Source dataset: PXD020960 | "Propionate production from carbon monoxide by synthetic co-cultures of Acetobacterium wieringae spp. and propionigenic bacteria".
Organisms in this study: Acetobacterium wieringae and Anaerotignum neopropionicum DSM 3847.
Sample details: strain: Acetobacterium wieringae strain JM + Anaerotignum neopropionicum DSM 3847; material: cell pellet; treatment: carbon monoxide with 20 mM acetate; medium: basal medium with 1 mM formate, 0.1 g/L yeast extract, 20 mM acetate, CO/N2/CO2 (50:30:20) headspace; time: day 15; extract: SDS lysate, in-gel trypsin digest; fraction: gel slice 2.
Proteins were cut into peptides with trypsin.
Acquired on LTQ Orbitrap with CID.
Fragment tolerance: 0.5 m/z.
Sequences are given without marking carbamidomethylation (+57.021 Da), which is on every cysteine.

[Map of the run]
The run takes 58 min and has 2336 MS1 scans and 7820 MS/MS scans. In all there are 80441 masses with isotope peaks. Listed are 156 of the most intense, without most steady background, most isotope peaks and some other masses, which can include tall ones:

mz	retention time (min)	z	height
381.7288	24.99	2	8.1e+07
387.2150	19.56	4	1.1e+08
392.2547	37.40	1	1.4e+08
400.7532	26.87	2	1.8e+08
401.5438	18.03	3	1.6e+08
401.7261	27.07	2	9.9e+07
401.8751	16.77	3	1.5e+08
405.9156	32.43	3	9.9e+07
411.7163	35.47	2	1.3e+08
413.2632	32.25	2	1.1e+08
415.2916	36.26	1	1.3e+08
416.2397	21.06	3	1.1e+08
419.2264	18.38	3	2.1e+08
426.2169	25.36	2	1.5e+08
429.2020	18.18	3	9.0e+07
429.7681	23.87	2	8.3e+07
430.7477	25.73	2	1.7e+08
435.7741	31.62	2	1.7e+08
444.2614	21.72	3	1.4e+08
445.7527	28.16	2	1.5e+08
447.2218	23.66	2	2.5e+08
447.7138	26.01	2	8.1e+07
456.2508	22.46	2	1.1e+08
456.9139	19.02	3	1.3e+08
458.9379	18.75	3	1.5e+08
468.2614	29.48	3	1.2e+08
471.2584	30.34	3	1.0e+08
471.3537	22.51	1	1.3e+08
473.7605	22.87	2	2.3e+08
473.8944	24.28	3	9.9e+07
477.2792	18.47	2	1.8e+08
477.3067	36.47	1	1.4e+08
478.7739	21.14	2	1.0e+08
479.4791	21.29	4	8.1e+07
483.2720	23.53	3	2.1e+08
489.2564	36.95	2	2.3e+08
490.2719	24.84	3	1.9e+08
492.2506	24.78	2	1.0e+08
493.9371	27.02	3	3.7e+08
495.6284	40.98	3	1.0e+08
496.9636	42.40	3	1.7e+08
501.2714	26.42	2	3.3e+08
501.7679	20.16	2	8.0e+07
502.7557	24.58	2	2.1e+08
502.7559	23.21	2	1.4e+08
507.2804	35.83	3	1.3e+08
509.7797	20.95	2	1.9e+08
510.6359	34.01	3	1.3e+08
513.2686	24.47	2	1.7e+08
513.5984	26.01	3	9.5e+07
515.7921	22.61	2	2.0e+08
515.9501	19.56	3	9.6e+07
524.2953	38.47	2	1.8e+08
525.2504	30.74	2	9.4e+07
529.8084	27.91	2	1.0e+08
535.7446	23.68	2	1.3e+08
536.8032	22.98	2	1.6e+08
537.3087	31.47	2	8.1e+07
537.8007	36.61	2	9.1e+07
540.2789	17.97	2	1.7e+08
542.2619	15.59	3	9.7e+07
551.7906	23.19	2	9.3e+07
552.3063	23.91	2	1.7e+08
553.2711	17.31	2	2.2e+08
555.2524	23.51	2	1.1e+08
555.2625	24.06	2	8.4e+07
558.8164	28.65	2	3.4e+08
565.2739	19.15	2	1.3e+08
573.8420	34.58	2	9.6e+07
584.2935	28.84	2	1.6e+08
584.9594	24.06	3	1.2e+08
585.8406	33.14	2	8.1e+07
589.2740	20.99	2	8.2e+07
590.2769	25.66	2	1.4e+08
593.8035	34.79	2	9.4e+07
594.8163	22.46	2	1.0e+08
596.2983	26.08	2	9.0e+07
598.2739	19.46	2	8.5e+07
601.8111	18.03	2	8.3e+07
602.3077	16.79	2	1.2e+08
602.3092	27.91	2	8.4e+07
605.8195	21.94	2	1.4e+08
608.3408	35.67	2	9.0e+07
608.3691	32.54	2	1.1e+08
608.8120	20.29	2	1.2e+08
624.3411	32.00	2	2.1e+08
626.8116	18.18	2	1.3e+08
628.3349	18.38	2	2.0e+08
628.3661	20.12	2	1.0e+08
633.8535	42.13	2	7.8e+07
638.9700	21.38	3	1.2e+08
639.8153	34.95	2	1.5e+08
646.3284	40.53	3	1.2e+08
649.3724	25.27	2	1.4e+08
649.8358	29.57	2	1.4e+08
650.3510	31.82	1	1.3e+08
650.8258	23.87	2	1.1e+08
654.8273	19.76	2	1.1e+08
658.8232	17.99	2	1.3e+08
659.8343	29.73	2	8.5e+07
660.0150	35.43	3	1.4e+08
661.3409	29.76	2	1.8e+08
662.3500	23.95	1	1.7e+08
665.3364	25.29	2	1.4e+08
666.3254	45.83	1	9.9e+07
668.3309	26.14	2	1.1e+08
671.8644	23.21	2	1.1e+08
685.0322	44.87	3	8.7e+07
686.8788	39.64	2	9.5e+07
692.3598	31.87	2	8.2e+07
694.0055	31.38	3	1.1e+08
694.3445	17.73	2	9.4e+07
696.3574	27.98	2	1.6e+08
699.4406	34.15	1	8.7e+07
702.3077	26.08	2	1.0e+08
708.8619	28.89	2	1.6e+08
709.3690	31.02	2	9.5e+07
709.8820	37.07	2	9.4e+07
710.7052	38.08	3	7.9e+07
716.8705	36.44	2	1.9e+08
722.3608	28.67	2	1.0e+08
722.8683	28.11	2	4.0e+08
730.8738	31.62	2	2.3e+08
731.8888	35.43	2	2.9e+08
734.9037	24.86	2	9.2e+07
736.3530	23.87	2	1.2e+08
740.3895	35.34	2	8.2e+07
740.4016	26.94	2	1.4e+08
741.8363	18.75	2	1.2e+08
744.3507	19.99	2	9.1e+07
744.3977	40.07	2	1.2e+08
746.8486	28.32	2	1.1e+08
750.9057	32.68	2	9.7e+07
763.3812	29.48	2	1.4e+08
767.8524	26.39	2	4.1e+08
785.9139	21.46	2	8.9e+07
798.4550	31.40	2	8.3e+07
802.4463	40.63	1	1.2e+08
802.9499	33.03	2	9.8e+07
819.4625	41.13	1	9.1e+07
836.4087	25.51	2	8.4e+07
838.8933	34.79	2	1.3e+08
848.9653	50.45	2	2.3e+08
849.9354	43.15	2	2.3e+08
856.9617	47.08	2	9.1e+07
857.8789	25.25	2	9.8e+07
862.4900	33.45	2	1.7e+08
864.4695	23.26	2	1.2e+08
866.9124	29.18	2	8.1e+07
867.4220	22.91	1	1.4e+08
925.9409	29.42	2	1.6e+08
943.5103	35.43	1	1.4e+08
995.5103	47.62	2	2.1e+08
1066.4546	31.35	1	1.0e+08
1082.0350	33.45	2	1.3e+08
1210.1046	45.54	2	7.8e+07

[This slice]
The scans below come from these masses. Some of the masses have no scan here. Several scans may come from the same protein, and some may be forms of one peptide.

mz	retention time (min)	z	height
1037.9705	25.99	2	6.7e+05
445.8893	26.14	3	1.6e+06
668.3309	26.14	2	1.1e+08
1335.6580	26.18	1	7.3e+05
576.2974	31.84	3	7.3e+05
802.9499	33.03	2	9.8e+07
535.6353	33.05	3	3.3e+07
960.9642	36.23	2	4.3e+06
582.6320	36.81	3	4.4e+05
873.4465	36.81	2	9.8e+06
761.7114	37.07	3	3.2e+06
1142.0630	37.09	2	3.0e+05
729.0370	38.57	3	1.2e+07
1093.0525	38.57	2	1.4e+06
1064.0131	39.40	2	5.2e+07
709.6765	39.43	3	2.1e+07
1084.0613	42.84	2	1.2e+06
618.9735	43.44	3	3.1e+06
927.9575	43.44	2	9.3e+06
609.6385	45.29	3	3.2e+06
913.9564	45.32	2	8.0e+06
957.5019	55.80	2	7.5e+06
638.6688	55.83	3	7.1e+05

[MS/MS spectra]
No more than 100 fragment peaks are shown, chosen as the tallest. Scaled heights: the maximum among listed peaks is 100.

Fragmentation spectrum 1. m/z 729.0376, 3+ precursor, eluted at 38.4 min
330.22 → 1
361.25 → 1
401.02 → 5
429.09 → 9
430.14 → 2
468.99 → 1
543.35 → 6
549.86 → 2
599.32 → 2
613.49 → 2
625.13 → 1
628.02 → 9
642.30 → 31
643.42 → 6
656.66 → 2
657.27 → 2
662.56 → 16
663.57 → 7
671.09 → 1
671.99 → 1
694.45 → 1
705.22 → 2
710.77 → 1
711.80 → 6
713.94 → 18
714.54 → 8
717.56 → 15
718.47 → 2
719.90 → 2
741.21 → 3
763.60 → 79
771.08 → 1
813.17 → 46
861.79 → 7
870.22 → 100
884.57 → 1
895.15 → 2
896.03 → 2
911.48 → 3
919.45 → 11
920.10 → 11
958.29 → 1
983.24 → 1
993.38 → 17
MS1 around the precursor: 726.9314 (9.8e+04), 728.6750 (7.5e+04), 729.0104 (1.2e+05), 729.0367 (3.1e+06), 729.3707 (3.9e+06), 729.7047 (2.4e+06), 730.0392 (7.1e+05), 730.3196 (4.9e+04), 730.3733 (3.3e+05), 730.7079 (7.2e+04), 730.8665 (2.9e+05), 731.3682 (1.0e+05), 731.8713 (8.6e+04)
Proposed peptide: EAFVNVVTAGVDKNNMFTTK
Probability: 99%
Other contenders: -
Fragment assignments:
y16 2+: 870.22
y14 2+: 763.60
y15 2+: 813.17
b6-H2O: 642.30
y13 2+ or b14-H2O 2+: 713.94
y18 2+: 993.38
y18 3+: 662.56
b4-H2O: 429.09
y11 2+: 628.02
b6-H2O iso1: 643.42
b5-H2O: 543.35
y10 2+: 599.32
y9 2+: 549.86
y17 3+: 613.49
b4-H2O iso1: 430.14

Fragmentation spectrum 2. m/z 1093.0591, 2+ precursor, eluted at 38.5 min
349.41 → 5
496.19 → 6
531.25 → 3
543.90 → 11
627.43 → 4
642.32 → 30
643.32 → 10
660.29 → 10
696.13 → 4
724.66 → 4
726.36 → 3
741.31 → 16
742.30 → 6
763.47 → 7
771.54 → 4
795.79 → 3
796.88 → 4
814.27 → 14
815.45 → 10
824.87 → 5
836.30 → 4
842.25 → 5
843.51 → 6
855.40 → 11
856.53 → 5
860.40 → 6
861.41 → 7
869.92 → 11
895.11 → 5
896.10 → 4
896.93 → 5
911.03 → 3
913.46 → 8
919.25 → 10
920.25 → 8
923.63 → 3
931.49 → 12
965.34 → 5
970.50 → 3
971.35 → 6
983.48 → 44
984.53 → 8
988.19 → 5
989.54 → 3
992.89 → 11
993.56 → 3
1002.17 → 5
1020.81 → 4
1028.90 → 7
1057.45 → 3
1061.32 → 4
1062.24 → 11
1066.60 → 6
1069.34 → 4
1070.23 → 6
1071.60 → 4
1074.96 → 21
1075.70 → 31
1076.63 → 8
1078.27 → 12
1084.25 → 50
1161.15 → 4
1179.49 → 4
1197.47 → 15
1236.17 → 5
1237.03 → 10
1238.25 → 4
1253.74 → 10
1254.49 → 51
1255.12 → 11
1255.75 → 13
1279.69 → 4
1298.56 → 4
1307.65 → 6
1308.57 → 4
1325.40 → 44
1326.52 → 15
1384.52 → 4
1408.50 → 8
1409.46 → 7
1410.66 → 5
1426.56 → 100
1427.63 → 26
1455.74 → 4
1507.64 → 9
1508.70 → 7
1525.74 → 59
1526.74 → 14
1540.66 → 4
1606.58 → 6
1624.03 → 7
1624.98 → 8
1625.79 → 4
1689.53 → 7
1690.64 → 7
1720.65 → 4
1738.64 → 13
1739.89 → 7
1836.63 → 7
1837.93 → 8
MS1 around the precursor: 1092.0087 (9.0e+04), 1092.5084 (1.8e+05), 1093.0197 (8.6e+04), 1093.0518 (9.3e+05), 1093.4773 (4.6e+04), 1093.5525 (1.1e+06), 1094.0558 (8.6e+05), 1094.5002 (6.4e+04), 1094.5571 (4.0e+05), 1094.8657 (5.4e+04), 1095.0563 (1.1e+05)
Same neutral mass as scan 1, in a different charge state and at about the same time. The peaks in common include that scan's y14 2+, y16 2+ and y18 2+.
Proposed peptide: EAFVNVVTAGVDKNNMFTTK
Probability: 99%
Other contenders: -
Fragment assignments:
y13: 1426.56
y14: 1525.74
y11: 1254.49
prec-H2O 2+: 1084.25
y8: 983.48
y12: 1325.40
b6-H2O: 642.32
y6 or b7-H2O: 741.31
y12 iso1: 1326.52
y10: 1197.47
y14 iso1: 1526.74
y16: 1738.64
b9: 931.49
y16 2+: 869.92
y7: 855.40
y18 2+: 992.89
y17 2+ or b17 2+: 919.25
b6: 660.29
y14-H2O: 1507.64
y13-H2O: 1408.50
y15: 1624.98
b9-H2O: 913.46
y17: 1837.93
y8 iso1: 984.53
y13-H2O iso1: 1409.46
y14 2+: 763.47
b17: 1836.63
b8-NH3: 843.51
b10-NH3: 971.35
b8: 860.40
y12-H2O: 1307.65
y4: 496.19
b8-H2O: 842.25
y7 iso1: 856.53
y8-H2O: 965.34
y5: 627.43
b15-H2O: 1540.66
y10-H2O: 1179.49
b11-H2O: 1069.34
y15 iso1: 1625.79
b10-H2O: 970.50

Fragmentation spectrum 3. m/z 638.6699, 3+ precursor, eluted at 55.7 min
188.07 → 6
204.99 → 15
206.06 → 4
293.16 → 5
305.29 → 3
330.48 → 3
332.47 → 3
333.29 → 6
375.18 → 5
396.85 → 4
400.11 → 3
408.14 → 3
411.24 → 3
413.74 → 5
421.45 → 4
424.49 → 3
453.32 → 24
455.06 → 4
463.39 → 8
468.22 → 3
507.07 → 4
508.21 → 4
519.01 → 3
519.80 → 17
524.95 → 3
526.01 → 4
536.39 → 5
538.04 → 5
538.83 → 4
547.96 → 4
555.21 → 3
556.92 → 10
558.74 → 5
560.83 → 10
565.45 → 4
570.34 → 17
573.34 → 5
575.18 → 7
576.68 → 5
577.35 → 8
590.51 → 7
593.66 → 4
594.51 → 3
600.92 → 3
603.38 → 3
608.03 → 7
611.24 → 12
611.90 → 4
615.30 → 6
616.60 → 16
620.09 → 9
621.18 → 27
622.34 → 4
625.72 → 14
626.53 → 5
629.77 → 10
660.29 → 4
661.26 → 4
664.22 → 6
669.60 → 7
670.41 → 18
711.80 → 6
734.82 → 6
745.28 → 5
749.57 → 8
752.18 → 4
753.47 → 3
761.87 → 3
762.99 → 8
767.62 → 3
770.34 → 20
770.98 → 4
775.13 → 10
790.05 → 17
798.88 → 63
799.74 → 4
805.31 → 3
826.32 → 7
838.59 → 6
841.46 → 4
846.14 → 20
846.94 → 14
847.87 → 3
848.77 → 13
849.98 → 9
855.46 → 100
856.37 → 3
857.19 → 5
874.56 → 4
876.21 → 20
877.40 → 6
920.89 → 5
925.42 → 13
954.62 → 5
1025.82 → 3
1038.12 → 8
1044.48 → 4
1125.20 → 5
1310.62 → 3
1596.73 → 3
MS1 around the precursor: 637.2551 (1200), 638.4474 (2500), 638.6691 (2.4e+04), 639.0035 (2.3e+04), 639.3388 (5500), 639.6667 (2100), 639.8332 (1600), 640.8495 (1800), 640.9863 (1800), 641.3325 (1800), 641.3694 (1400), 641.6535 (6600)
Proposed peptide: NTAIDTPIVITEAEAGLW
Probability: 90%
Other contenders: -
Fragment assignments:
b17 2+: 855.46
b16 2+: 798.88
y8: 876.21
b15 2+: 770.34
b13 2+: 670.41
b11 2+: 570.34
b10 2+: 519.80
b16-H2O 2+: 790.05
y1: 204.99
b12-H2O 2+: 625.72
b9: 925.42
y7: 775.13
b9 2+: 463.39
b8: 826.32
y5: 575.18
b14 2+: 734.82
y8 iso1: 877.40
y3: 375.18
b4: 400.11
b16: 1596.73

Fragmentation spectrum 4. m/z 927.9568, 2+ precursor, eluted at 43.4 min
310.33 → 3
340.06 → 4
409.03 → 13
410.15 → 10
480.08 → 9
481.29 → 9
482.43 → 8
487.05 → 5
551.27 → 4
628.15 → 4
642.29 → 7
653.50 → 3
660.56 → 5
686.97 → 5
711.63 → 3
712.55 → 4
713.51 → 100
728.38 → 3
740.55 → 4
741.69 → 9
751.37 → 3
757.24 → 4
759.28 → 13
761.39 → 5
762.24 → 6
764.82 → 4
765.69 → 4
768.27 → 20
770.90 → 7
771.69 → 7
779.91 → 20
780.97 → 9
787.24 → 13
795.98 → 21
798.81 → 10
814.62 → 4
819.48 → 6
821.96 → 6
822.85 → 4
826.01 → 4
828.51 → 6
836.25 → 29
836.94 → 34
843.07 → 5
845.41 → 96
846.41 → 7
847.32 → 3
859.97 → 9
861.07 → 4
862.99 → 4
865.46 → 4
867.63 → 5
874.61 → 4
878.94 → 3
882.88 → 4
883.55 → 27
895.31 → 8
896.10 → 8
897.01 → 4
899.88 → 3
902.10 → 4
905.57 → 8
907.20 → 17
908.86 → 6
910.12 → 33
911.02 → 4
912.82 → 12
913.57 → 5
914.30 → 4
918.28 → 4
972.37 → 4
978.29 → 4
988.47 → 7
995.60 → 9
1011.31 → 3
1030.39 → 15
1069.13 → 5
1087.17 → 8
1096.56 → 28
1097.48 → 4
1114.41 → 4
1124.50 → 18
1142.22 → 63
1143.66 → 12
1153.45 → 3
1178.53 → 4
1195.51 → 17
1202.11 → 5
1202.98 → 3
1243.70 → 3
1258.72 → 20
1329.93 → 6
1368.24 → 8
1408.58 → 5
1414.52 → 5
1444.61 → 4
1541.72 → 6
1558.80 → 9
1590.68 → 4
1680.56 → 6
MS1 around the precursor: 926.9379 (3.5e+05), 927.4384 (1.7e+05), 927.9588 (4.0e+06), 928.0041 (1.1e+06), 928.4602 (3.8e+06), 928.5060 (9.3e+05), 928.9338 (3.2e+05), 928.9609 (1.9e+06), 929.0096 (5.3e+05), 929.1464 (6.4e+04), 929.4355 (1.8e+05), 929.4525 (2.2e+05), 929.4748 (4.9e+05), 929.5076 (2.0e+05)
Compared with scan 2, the neutral mass is about 330.20 Da lighter. Shifted by that mass: scan 2's y12 to 995.60 (y9 here), y13 to 1096.56 (y10 here), y14 to 1195.51 (y11 here), y16 to 1408.58 (y13 here).
Proposed peptide: EAFVNVVTAGVDKNNMF
Probability: 99%
Other contenders: -
Fragment assignments:
b16 2+: 845.41
y10: 1096.56
b15 2+: 779.91
y6: 768.27
y11: 1195.51
b7: 759.28
b15: 1558.80
y9: 995.60
b6-H2O: 642.29
b10: 988.47
b15-NH3: 1541.72
y13: 1408.58
b14: 1444.61
y11-NH3: 1178.53
y10 iso1: 1097.48
y6-NH3: 751.37

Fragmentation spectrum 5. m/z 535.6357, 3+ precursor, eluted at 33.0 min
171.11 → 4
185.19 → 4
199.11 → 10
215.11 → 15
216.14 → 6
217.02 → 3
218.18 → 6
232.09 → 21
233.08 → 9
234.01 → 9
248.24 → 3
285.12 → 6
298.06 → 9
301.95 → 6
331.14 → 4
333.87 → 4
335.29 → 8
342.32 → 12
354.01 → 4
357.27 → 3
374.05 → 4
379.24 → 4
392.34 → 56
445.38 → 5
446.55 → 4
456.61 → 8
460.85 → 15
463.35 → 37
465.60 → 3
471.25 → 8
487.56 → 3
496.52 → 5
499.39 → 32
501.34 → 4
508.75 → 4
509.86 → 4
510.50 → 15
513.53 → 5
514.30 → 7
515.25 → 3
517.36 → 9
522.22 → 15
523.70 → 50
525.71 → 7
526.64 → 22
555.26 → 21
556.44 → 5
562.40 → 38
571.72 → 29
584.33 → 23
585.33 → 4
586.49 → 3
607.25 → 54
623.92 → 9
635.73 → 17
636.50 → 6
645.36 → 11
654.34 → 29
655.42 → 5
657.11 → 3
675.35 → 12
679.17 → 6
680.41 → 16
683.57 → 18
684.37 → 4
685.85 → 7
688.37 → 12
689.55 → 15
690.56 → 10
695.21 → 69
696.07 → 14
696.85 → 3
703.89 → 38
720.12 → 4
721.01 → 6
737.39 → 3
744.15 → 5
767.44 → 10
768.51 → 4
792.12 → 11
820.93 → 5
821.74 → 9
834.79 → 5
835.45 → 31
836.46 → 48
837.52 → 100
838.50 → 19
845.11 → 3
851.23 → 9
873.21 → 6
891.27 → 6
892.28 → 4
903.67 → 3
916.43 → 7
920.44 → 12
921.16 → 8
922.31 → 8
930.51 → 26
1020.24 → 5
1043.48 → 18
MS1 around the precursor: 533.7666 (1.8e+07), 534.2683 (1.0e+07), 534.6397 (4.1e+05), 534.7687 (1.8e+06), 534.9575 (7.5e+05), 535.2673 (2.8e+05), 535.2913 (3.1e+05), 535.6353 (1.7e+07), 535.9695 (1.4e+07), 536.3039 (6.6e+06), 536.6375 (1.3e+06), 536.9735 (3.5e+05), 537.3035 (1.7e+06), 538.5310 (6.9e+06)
Proposed peptide: VVVPVGESYLVAGSTK
Probability: 99%
Other contenders: -
Fragment assignments:
y4: 392.34
b12 2+: 607.25
y6: 562.40
y14 2+: 703.89
y5 or y9 2+: 463.35
b11 2+: 571.72
y13 2+: 654.34
b9: 930.51
b10: 1043.48
b7: 680.41
b10 2+: 522.22
y7: 675.35
y13-H2O 2+: 645.36
b2: 199.11
b8: 767.44
y3: 335.29
b8 iso1: 768.51
y2: 248.24

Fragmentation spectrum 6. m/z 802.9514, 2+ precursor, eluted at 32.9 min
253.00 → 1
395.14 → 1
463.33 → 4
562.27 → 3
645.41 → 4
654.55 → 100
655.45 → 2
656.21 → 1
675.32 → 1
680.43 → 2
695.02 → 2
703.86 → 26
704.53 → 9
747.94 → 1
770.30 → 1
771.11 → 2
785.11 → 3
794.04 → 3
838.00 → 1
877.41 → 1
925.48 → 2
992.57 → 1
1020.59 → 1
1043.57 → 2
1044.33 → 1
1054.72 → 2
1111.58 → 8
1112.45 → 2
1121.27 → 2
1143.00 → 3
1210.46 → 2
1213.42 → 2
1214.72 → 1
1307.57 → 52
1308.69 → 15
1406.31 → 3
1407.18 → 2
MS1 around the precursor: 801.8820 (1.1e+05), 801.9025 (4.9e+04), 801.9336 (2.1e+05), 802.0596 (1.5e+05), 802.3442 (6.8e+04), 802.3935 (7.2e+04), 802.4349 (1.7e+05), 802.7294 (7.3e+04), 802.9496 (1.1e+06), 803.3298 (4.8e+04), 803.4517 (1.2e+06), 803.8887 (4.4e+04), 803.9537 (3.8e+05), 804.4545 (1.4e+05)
The same neutral mass as scan 5, in a different charge state and at about the same time. Recurring here: that scan's b7, b10, y6, y13 2+ and y14 2+.
Proposed peptide: VVVPVGESYLVAGSTK
Probability: 99%
Other contenders: -
Fragment assignments:
y13 2+: 654.55
y13: 1307.57
y14 2+: 703.86
y13 iso1: 1308.69
y11: 1111.58
y13-H2O 2+: 645.41
y5: 463.33
prec-H2O 2+: 794.04
y6: 562.27
y10: 1054.72
b10: 1043.57
b7: 680.43
y11 iso1: 1112.45

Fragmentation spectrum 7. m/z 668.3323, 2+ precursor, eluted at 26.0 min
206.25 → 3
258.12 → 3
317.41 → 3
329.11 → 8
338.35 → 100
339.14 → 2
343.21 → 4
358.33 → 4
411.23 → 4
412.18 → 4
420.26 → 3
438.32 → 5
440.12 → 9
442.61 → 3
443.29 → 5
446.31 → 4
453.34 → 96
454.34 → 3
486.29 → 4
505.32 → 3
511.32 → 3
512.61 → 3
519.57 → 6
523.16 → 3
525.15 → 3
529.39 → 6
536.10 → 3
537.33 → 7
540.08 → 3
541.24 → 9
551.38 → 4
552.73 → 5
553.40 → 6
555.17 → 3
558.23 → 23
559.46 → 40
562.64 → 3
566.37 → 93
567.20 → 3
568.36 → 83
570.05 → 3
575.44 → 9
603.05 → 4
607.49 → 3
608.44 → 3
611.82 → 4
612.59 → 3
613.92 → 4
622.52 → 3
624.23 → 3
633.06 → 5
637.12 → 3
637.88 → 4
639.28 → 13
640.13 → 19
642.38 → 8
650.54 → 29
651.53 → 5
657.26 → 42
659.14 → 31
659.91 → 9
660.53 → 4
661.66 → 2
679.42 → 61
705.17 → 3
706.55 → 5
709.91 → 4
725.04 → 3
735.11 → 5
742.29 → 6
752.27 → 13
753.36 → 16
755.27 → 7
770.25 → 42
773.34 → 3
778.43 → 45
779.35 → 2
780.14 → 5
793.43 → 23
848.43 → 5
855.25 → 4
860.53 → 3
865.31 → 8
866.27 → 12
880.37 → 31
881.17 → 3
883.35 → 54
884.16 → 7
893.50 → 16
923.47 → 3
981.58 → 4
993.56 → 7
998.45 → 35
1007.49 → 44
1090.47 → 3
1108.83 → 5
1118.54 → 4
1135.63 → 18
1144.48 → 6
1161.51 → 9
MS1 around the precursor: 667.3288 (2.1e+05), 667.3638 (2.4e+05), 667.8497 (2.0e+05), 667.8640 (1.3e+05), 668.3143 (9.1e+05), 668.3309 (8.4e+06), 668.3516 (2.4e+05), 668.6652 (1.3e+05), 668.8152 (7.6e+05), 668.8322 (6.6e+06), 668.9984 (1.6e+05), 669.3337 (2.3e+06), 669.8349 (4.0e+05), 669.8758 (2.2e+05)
Proposed peptide: AEQNDVIIDYR
Probability: 99%
Other contenders: -
Fragment assignments:
y2: 338.35
y3: 453.34
y4: 566.37
y9 2+: 568.36
y5: 679.42
b8: 883.35
y6: 778.43
y8: 1007.49
b6: 657.26
b7: 770.25
b9: 998.45
prec-H2O 2+: 659.14
b5: 558.23
y9: 1135.63
b7-NH3: 753.36
y7: 893.50
b7-H2O: 752.27
b6-H2O: 639.28
b10: 1161.51
b5-NH3: 541.24
b3: 329.11
b8 iso1: 884.16
b10-NH3: 1144.48
b4: 443.29
y9-NH3: 1118.54
y3 iso1: 454.34
y4 iso1: 567.20
y6 iso1: 779.35

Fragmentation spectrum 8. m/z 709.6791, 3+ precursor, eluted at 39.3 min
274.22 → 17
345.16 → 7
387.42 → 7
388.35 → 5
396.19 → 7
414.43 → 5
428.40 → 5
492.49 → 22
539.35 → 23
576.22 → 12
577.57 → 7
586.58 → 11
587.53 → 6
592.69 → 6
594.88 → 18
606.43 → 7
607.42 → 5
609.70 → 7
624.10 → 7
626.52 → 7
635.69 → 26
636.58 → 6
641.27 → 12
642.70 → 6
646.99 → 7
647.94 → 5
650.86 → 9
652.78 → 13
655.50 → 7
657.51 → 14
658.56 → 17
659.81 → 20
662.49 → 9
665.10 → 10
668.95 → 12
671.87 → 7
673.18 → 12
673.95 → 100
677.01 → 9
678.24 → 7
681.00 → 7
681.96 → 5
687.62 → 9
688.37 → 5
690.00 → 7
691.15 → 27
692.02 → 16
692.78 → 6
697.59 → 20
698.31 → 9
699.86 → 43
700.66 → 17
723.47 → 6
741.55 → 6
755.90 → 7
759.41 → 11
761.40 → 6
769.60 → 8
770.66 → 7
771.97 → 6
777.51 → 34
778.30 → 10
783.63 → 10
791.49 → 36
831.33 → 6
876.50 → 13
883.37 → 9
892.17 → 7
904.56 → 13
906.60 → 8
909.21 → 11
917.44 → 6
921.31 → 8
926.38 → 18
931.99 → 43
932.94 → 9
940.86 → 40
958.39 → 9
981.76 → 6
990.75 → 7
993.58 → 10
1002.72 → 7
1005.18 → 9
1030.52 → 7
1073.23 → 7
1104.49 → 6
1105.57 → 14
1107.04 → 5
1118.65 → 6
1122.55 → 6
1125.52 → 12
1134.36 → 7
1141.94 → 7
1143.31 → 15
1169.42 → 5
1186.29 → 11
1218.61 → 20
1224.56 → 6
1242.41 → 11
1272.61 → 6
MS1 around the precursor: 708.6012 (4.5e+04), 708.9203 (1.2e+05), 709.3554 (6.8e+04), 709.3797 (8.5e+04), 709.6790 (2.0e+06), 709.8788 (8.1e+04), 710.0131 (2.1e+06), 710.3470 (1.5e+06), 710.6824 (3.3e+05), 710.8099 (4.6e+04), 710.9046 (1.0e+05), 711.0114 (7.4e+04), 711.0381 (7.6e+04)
Proposed peptide: VFDDVNTTLESDPAELSFK
Probability: 99%
Other contenders: -
Fragment assignments:
y17-H2O 2+: 931.99
y17 2+: 940.86
y7: 791.49
b12-H2O 2+ or y12-H2O 2+: 659.81
y12 2+ or b12 2+: 668.95
b5: 576.22
y9: 993.58
y16 2+: 883.37
y8: 906.60
y10: 1122.55
b17 2+: 917.44

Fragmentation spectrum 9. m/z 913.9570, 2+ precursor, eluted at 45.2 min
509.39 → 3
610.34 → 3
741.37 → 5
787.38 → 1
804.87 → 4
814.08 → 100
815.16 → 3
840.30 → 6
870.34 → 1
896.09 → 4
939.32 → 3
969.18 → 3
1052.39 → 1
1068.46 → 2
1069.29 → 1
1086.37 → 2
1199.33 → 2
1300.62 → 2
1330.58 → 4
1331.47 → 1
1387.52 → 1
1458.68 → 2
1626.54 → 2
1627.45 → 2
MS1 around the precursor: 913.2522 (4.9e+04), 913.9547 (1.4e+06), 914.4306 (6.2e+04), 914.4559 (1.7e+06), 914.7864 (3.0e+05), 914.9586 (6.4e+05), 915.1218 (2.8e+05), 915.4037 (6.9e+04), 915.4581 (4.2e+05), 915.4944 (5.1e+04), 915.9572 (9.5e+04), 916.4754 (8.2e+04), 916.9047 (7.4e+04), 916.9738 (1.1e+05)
Proposed peptide: SIPAGAYDLVVMTSMSGK
Probability: 99%
Other contenders: -
Fragment assignments:
y16 2+: 814.08
y8: 840.30
y7: 741.37
y12: 1330.58
y16-H2O 2+: 804.87
y5: 509.39
y6: 610.34
y9: 939.32
b11-H2O: 1068.46
y16: 1626.54
b13-H2O: 1300.62
y16 iso1: 1627.45
b14-H2O: 1387.52
b9-H2O: 870.34
b11-H2O iso1: 1069.29
y12 iso1: 1331.47

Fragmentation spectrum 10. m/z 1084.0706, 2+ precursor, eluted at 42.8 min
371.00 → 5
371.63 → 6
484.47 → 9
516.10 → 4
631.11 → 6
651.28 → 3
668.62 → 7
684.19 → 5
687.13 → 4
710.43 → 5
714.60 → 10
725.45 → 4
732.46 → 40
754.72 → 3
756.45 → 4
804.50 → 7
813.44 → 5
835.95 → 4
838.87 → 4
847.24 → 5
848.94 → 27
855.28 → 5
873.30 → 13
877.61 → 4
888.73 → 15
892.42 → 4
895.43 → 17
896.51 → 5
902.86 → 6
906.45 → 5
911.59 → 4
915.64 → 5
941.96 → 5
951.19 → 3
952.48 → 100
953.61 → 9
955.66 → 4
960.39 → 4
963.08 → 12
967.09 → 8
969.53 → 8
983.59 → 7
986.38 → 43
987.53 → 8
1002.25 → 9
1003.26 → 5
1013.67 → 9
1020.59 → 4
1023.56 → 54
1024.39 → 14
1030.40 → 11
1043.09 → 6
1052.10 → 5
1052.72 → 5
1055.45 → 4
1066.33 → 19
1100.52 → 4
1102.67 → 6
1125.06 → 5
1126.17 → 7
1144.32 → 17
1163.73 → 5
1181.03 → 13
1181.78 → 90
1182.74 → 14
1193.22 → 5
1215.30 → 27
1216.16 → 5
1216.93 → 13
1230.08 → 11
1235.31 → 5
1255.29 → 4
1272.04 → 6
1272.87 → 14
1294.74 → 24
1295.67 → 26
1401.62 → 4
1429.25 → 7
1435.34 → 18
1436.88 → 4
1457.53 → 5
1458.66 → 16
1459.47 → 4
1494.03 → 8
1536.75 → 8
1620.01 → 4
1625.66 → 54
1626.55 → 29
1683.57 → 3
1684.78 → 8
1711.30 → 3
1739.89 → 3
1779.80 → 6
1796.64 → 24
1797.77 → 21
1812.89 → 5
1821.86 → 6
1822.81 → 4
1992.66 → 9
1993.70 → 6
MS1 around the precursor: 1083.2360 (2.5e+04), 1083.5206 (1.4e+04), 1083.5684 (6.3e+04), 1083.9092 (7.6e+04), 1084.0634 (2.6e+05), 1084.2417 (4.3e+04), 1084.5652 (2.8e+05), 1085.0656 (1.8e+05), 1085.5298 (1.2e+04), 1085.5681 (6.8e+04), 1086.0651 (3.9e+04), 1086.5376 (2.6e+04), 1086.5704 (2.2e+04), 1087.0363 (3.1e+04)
Proposed peptide: IELDAPAYISAAGYTM[+15.9949]LPVR
Probability: 90%
Other contenders: -
Fragment assignments:
y8: 952.48
y11: 1181.78
y15: 1625.66
y9: 1023.56
b9: 986.38
y6: 732.46
y15 iso1: 1626.55
b12: 1215.30
y16 2+: 848.94
b17: 1796.64
y12: 1294.74
b17 iso1: 1797.77
b11: 1144.32
y7: 895.43
y9 iso1: 1024.39
y11 iso1: 1182.74
b8: 873.30
y18 2+: 963.08
y8 iso1: 953.61
y4: 484.47
b9 iso1: 987.53
b15: 1536.75
y5: 631.11
y3: 371.00
b12 iso1: 1216.16
y7 iso1: 896.51
b8-H2O: 855.28
y13: 1457.53
y17 2+: 906.45
b7: 710.43
y15 2+: 813.44
b10-H2O: 1055.45
b16: 1683.57

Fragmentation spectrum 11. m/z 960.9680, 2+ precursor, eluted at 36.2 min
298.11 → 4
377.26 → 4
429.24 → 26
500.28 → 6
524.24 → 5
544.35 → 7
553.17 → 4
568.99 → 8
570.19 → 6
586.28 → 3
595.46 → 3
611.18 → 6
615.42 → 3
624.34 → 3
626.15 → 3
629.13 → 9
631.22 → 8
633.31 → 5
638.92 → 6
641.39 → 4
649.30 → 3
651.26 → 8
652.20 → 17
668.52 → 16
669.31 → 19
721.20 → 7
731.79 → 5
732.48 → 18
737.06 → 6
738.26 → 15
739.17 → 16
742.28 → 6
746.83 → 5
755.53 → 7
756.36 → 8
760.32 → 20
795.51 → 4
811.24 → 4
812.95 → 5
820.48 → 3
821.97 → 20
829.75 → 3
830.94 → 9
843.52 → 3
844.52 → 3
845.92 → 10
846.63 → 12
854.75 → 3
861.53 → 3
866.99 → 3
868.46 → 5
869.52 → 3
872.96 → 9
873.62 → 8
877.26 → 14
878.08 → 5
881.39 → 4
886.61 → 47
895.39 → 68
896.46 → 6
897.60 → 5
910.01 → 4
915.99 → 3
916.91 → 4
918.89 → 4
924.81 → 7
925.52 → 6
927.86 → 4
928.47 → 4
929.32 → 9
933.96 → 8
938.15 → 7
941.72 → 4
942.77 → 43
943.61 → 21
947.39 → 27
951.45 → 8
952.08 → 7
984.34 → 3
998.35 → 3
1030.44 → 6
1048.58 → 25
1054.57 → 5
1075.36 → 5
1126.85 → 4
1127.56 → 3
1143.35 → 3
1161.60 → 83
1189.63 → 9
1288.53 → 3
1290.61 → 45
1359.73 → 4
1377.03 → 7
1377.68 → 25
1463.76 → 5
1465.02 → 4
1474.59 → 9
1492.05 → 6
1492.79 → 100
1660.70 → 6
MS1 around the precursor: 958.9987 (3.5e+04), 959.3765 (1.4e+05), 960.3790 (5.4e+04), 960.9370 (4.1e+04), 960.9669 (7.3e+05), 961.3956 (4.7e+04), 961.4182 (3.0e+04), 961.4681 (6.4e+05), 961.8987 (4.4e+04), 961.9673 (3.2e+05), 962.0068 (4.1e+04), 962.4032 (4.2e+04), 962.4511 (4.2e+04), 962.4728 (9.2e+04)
Proposed peptide: RVFDDVNTTLESDPAEL
Probability: 99%
Other contenders: -
Fragment assignments:
b13: 1492.79
b10: 1161.60
b16 2+: 895.39
b16-H2O 2+: 886.61
b11: 1290.61
b8: 947.39
y4: 429.24
b12: 1377.68
b9: 1048.58
y7: 760.32
b6: 732.48
b7: 846.63
y11: 1189.63
b8-H2O: 929.32
b13-H2O: 1474.59
b15 2+: 830.94
y8: 873.62
y6: 631.22
y5: 544.35
b15: 1660.70
y7-H2O: 742.28
b9-H2O: 1030.44
b4-H2O: 500.28
b5: 633.31
b12-H2O: 1359.73
y12: 1288.53
b5-H2O: 615.42

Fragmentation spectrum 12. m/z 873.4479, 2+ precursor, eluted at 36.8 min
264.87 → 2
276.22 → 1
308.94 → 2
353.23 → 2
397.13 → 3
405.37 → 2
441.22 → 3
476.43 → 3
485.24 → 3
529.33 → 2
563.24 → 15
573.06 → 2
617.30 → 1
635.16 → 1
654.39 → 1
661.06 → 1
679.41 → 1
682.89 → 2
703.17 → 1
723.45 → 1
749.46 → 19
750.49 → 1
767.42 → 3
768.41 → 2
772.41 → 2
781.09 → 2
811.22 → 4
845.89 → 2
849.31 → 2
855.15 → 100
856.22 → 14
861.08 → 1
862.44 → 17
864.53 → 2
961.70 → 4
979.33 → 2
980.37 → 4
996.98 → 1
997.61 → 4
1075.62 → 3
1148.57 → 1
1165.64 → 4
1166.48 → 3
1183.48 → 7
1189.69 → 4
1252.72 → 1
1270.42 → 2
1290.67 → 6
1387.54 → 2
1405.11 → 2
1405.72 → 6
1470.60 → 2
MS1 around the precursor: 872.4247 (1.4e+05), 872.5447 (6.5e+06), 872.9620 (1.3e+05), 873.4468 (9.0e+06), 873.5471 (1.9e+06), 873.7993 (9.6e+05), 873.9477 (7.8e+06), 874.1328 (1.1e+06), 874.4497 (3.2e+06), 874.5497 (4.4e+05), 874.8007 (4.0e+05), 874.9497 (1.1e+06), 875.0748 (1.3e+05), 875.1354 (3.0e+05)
Proposed peptide: ALGVDTNNVLWSAETR
Probability: 99%
Other contenders: -
Fragment assignments:
y6: 749.46
y7: 862.44
y5: 563.24
b11: 1183.48
y12: 1405.72
y11: 1290.67
b10-NH3: 980.37
b11-H2O: 1165.64
b10: 997.61
y8: 961.70
y10: 1189.69
b11-H2O iso1: 1166.48
y9: 1075.62
b8-H2O: 767.42
y4: 476.43
prec-H2O 2+: 864.53
y3: 405.37
y14-H2O 2+: 772.41
y2: 276.22
y6 iso1: 750.49

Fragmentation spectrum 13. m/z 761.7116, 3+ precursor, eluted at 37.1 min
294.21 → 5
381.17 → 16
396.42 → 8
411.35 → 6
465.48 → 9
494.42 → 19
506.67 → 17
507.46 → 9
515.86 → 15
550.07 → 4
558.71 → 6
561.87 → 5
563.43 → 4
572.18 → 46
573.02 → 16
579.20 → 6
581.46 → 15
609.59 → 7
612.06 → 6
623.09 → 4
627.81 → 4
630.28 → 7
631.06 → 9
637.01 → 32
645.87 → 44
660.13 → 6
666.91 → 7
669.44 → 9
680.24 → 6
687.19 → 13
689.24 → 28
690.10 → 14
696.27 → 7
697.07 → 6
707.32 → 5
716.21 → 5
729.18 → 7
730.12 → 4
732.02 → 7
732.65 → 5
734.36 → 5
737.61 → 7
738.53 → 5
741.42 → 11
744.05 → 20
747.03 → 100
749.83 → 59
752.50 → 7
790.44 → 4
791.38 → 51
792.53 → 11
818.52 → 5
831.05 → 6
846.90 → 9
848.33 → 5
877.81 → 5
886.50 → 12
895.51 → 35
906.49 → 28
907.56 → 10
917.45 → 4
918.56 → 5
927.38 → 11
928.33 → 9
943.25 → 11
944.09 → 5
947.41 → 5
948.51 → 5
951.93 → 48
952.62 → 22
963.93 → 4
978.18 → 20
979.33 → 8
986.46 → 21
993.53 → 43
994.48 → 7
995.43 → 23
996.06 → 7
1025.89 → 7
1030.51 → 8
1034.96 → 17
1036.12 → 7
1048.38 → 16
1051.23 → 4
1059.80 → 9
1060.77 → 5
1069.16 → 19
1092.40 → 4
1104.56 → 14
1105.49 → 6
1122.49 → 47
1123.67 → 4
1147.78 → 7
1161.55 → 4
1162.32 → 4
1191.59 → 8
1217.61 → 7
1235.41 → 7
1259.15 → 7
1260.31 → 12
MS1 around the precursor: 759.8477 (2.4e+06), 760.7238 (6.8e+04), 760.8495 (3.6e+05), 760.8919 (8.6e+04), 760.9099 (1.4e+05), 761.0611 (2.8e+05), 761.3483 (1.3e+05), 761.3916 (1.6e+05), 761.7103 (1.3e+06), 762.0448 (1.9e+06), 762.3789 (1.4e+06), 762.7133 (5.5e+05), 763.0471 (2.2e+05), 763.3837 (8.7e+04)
Against scan 8, this peptide measures about 156.10 Da heavier. The peaks in common include that scan's y7, y8, y9 and y10. Moved by the same mass, divided by the ion's charge: that scan's b17 2+ to 995.43 (b18 2+ here).
Proposed peptide: RVFDDVNTTLESDPAELSFK
Probability: 99%
Other contenders: -
Fragment assignments:
b13 2+: 747.03
y7: 791.38
b17 2+: 951.93
y10: 1122.49
b10-H2O 2+: 572.18
b11 2+: 645.87
y9: 993.53
b16 2+: 895.51
b11-H2O 2+: 637.01
b12 2+: 689.24
y8: 906.49
b18 2+: 995.43
b18-H2O 2+: 986.46
b19 2+: 1069.16
y4: 494.42
y3: 381.17
b9: 1048.38
b10 2+: 581.46
b16-H2O 2+: 886.50
y7 iso1: 792.53
y8 iso1: 907.56
b9-H2O: 1030.51
y7 2+: 396.42
y9 iso1: 994.48
b15 2+: 831.05
y2: 294.21
y10 2+: 561.87
b8: 947.41
y10 iso1: 1123.67
b10: 1161.55

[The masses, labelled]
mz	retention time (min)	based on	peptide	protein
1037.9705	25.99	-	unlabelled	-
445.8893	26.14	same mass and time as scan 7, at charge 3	AEQNDVIIDYR	Copper amine oxidase-like N-terminal domain-containing protein (A0A136WHZ4)
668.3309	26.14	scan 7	AEQNDVIIDYR	Copper amine oxidase-like N-terminal domain-containing protein (A0A136WHZ4)
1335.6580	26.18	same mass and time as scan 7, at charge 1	AEQNDVIIDYR	Copper amine oxidase-like N-terminal domain-containing protein (A0A136WHZ4)
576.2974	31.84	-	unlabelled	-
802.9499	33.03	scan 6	VVVPVGESYLVAGSTK	Copper amine oxidase-like N-terminal domain-containing protein (A0A136WHZ4)
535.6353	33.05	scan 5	VVVPVGESYLVAGSTK	Copper amine oxidase-like N-terminal domain-containing protein (A0A136WHZ4)
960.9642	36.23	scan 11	RVFDDVNTTLESDPAEL	Copper amine oxidase-like N-terminal domain-containing protein (A0A136WHZ4)
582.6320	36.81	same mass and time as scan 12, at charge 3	ALGVDTNNVLWSAETR	Copper amine oxidase-like N-terminal domain-containing protein (A0A136WHZ4)
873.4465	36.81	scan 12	ALGVDTNNVLWSAETR	Copper amine oxidase-like N-terminal domain-containing protein (A0A136WHZ4)
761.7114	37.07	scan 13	RVFDDVNTTLESDPAELSFK	Copper amine oxidase-like N-terminal domain-containing protein (A0A136WHZ4)
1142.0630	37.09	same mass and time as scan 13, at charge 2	RVFDDVNTTLESDPAELSFK	Copper amine oxidase-like N-terminal domain-containing protein (A0A136WHZ4)
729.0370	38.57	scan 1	EAFVNVVTAGVDKNNMFTTK	Copper amine oxidase-like N-terminal domain-containing protein (A0A136WHZ4)
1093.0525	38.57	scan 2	EAFVNVVTAGVDKNNMFTTK	Copper amine oxidase-like N-terminal domain-containing protein (A0A136WHZ4)
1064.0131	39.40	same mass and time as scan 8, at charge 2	VFDDVNTTLESDPAELSFK	Copper amine oxidase-like N-terminal domain-containing protein (A0A136WHZ4)
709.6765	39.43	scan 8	VFDDVNTTLESDPAELSFK	Copper amine oxidase-like N-terminal domain-containing protein (A0A136WHZ4)
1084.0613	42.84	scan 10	IELDAPAYISAAGYTM[+15.9949]LPVR	Copper amine oxidase-like N-terminal domain-containing protein (A0A136WHZ4)
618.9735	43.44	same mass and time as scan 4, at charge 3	EAFVNVVTAGVDKNNMF	Copper amine oxidase-like N-terminal domain-containing protein (A0A136WHZ4)
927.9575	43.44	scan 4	EAFVNVVTAGVDKNNMF	Copper amine oxidase-like N-terminal domain-containing protein (A0A136WHZ4)
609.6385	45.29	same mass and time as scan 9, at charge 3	SIPAGAYDLVVMTSMSGK	Copper amine oxidase-like N-terminal domain-containing protein (A0A136WHZ4)
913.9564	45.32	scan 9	SIPAGAYDLVVMTSMSGK	Copper amine oxidase-like N-terminal domain-containing protein (A0A136WHZ4)
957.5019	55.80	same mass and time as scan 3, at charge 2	NTAIDTPIVITEAEAGLW	Copper amine oxidase-like N-terminal domain-containing protein (A0A136WHZ4)
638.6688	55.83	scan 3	NTAIDTPIVITEAEAGLW	Copper amine oxidase-like N-terminal domain-containing protein (A0A136WHZ4)

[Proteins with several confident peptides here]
- Scans 1, 2, 3, 4, 5, 6, 7, 8, 9, 10, 11, 12 and 13: 11 peptides of Copper amine oxidase-like N-terminal domain-containing protein (CLNEO_01590, A0A136WHZ4, Anaerotignum neopropionicum). These scans cover residues 451-470, 510-538, 608-625, 659-714 and 719-734 of its 802 residues.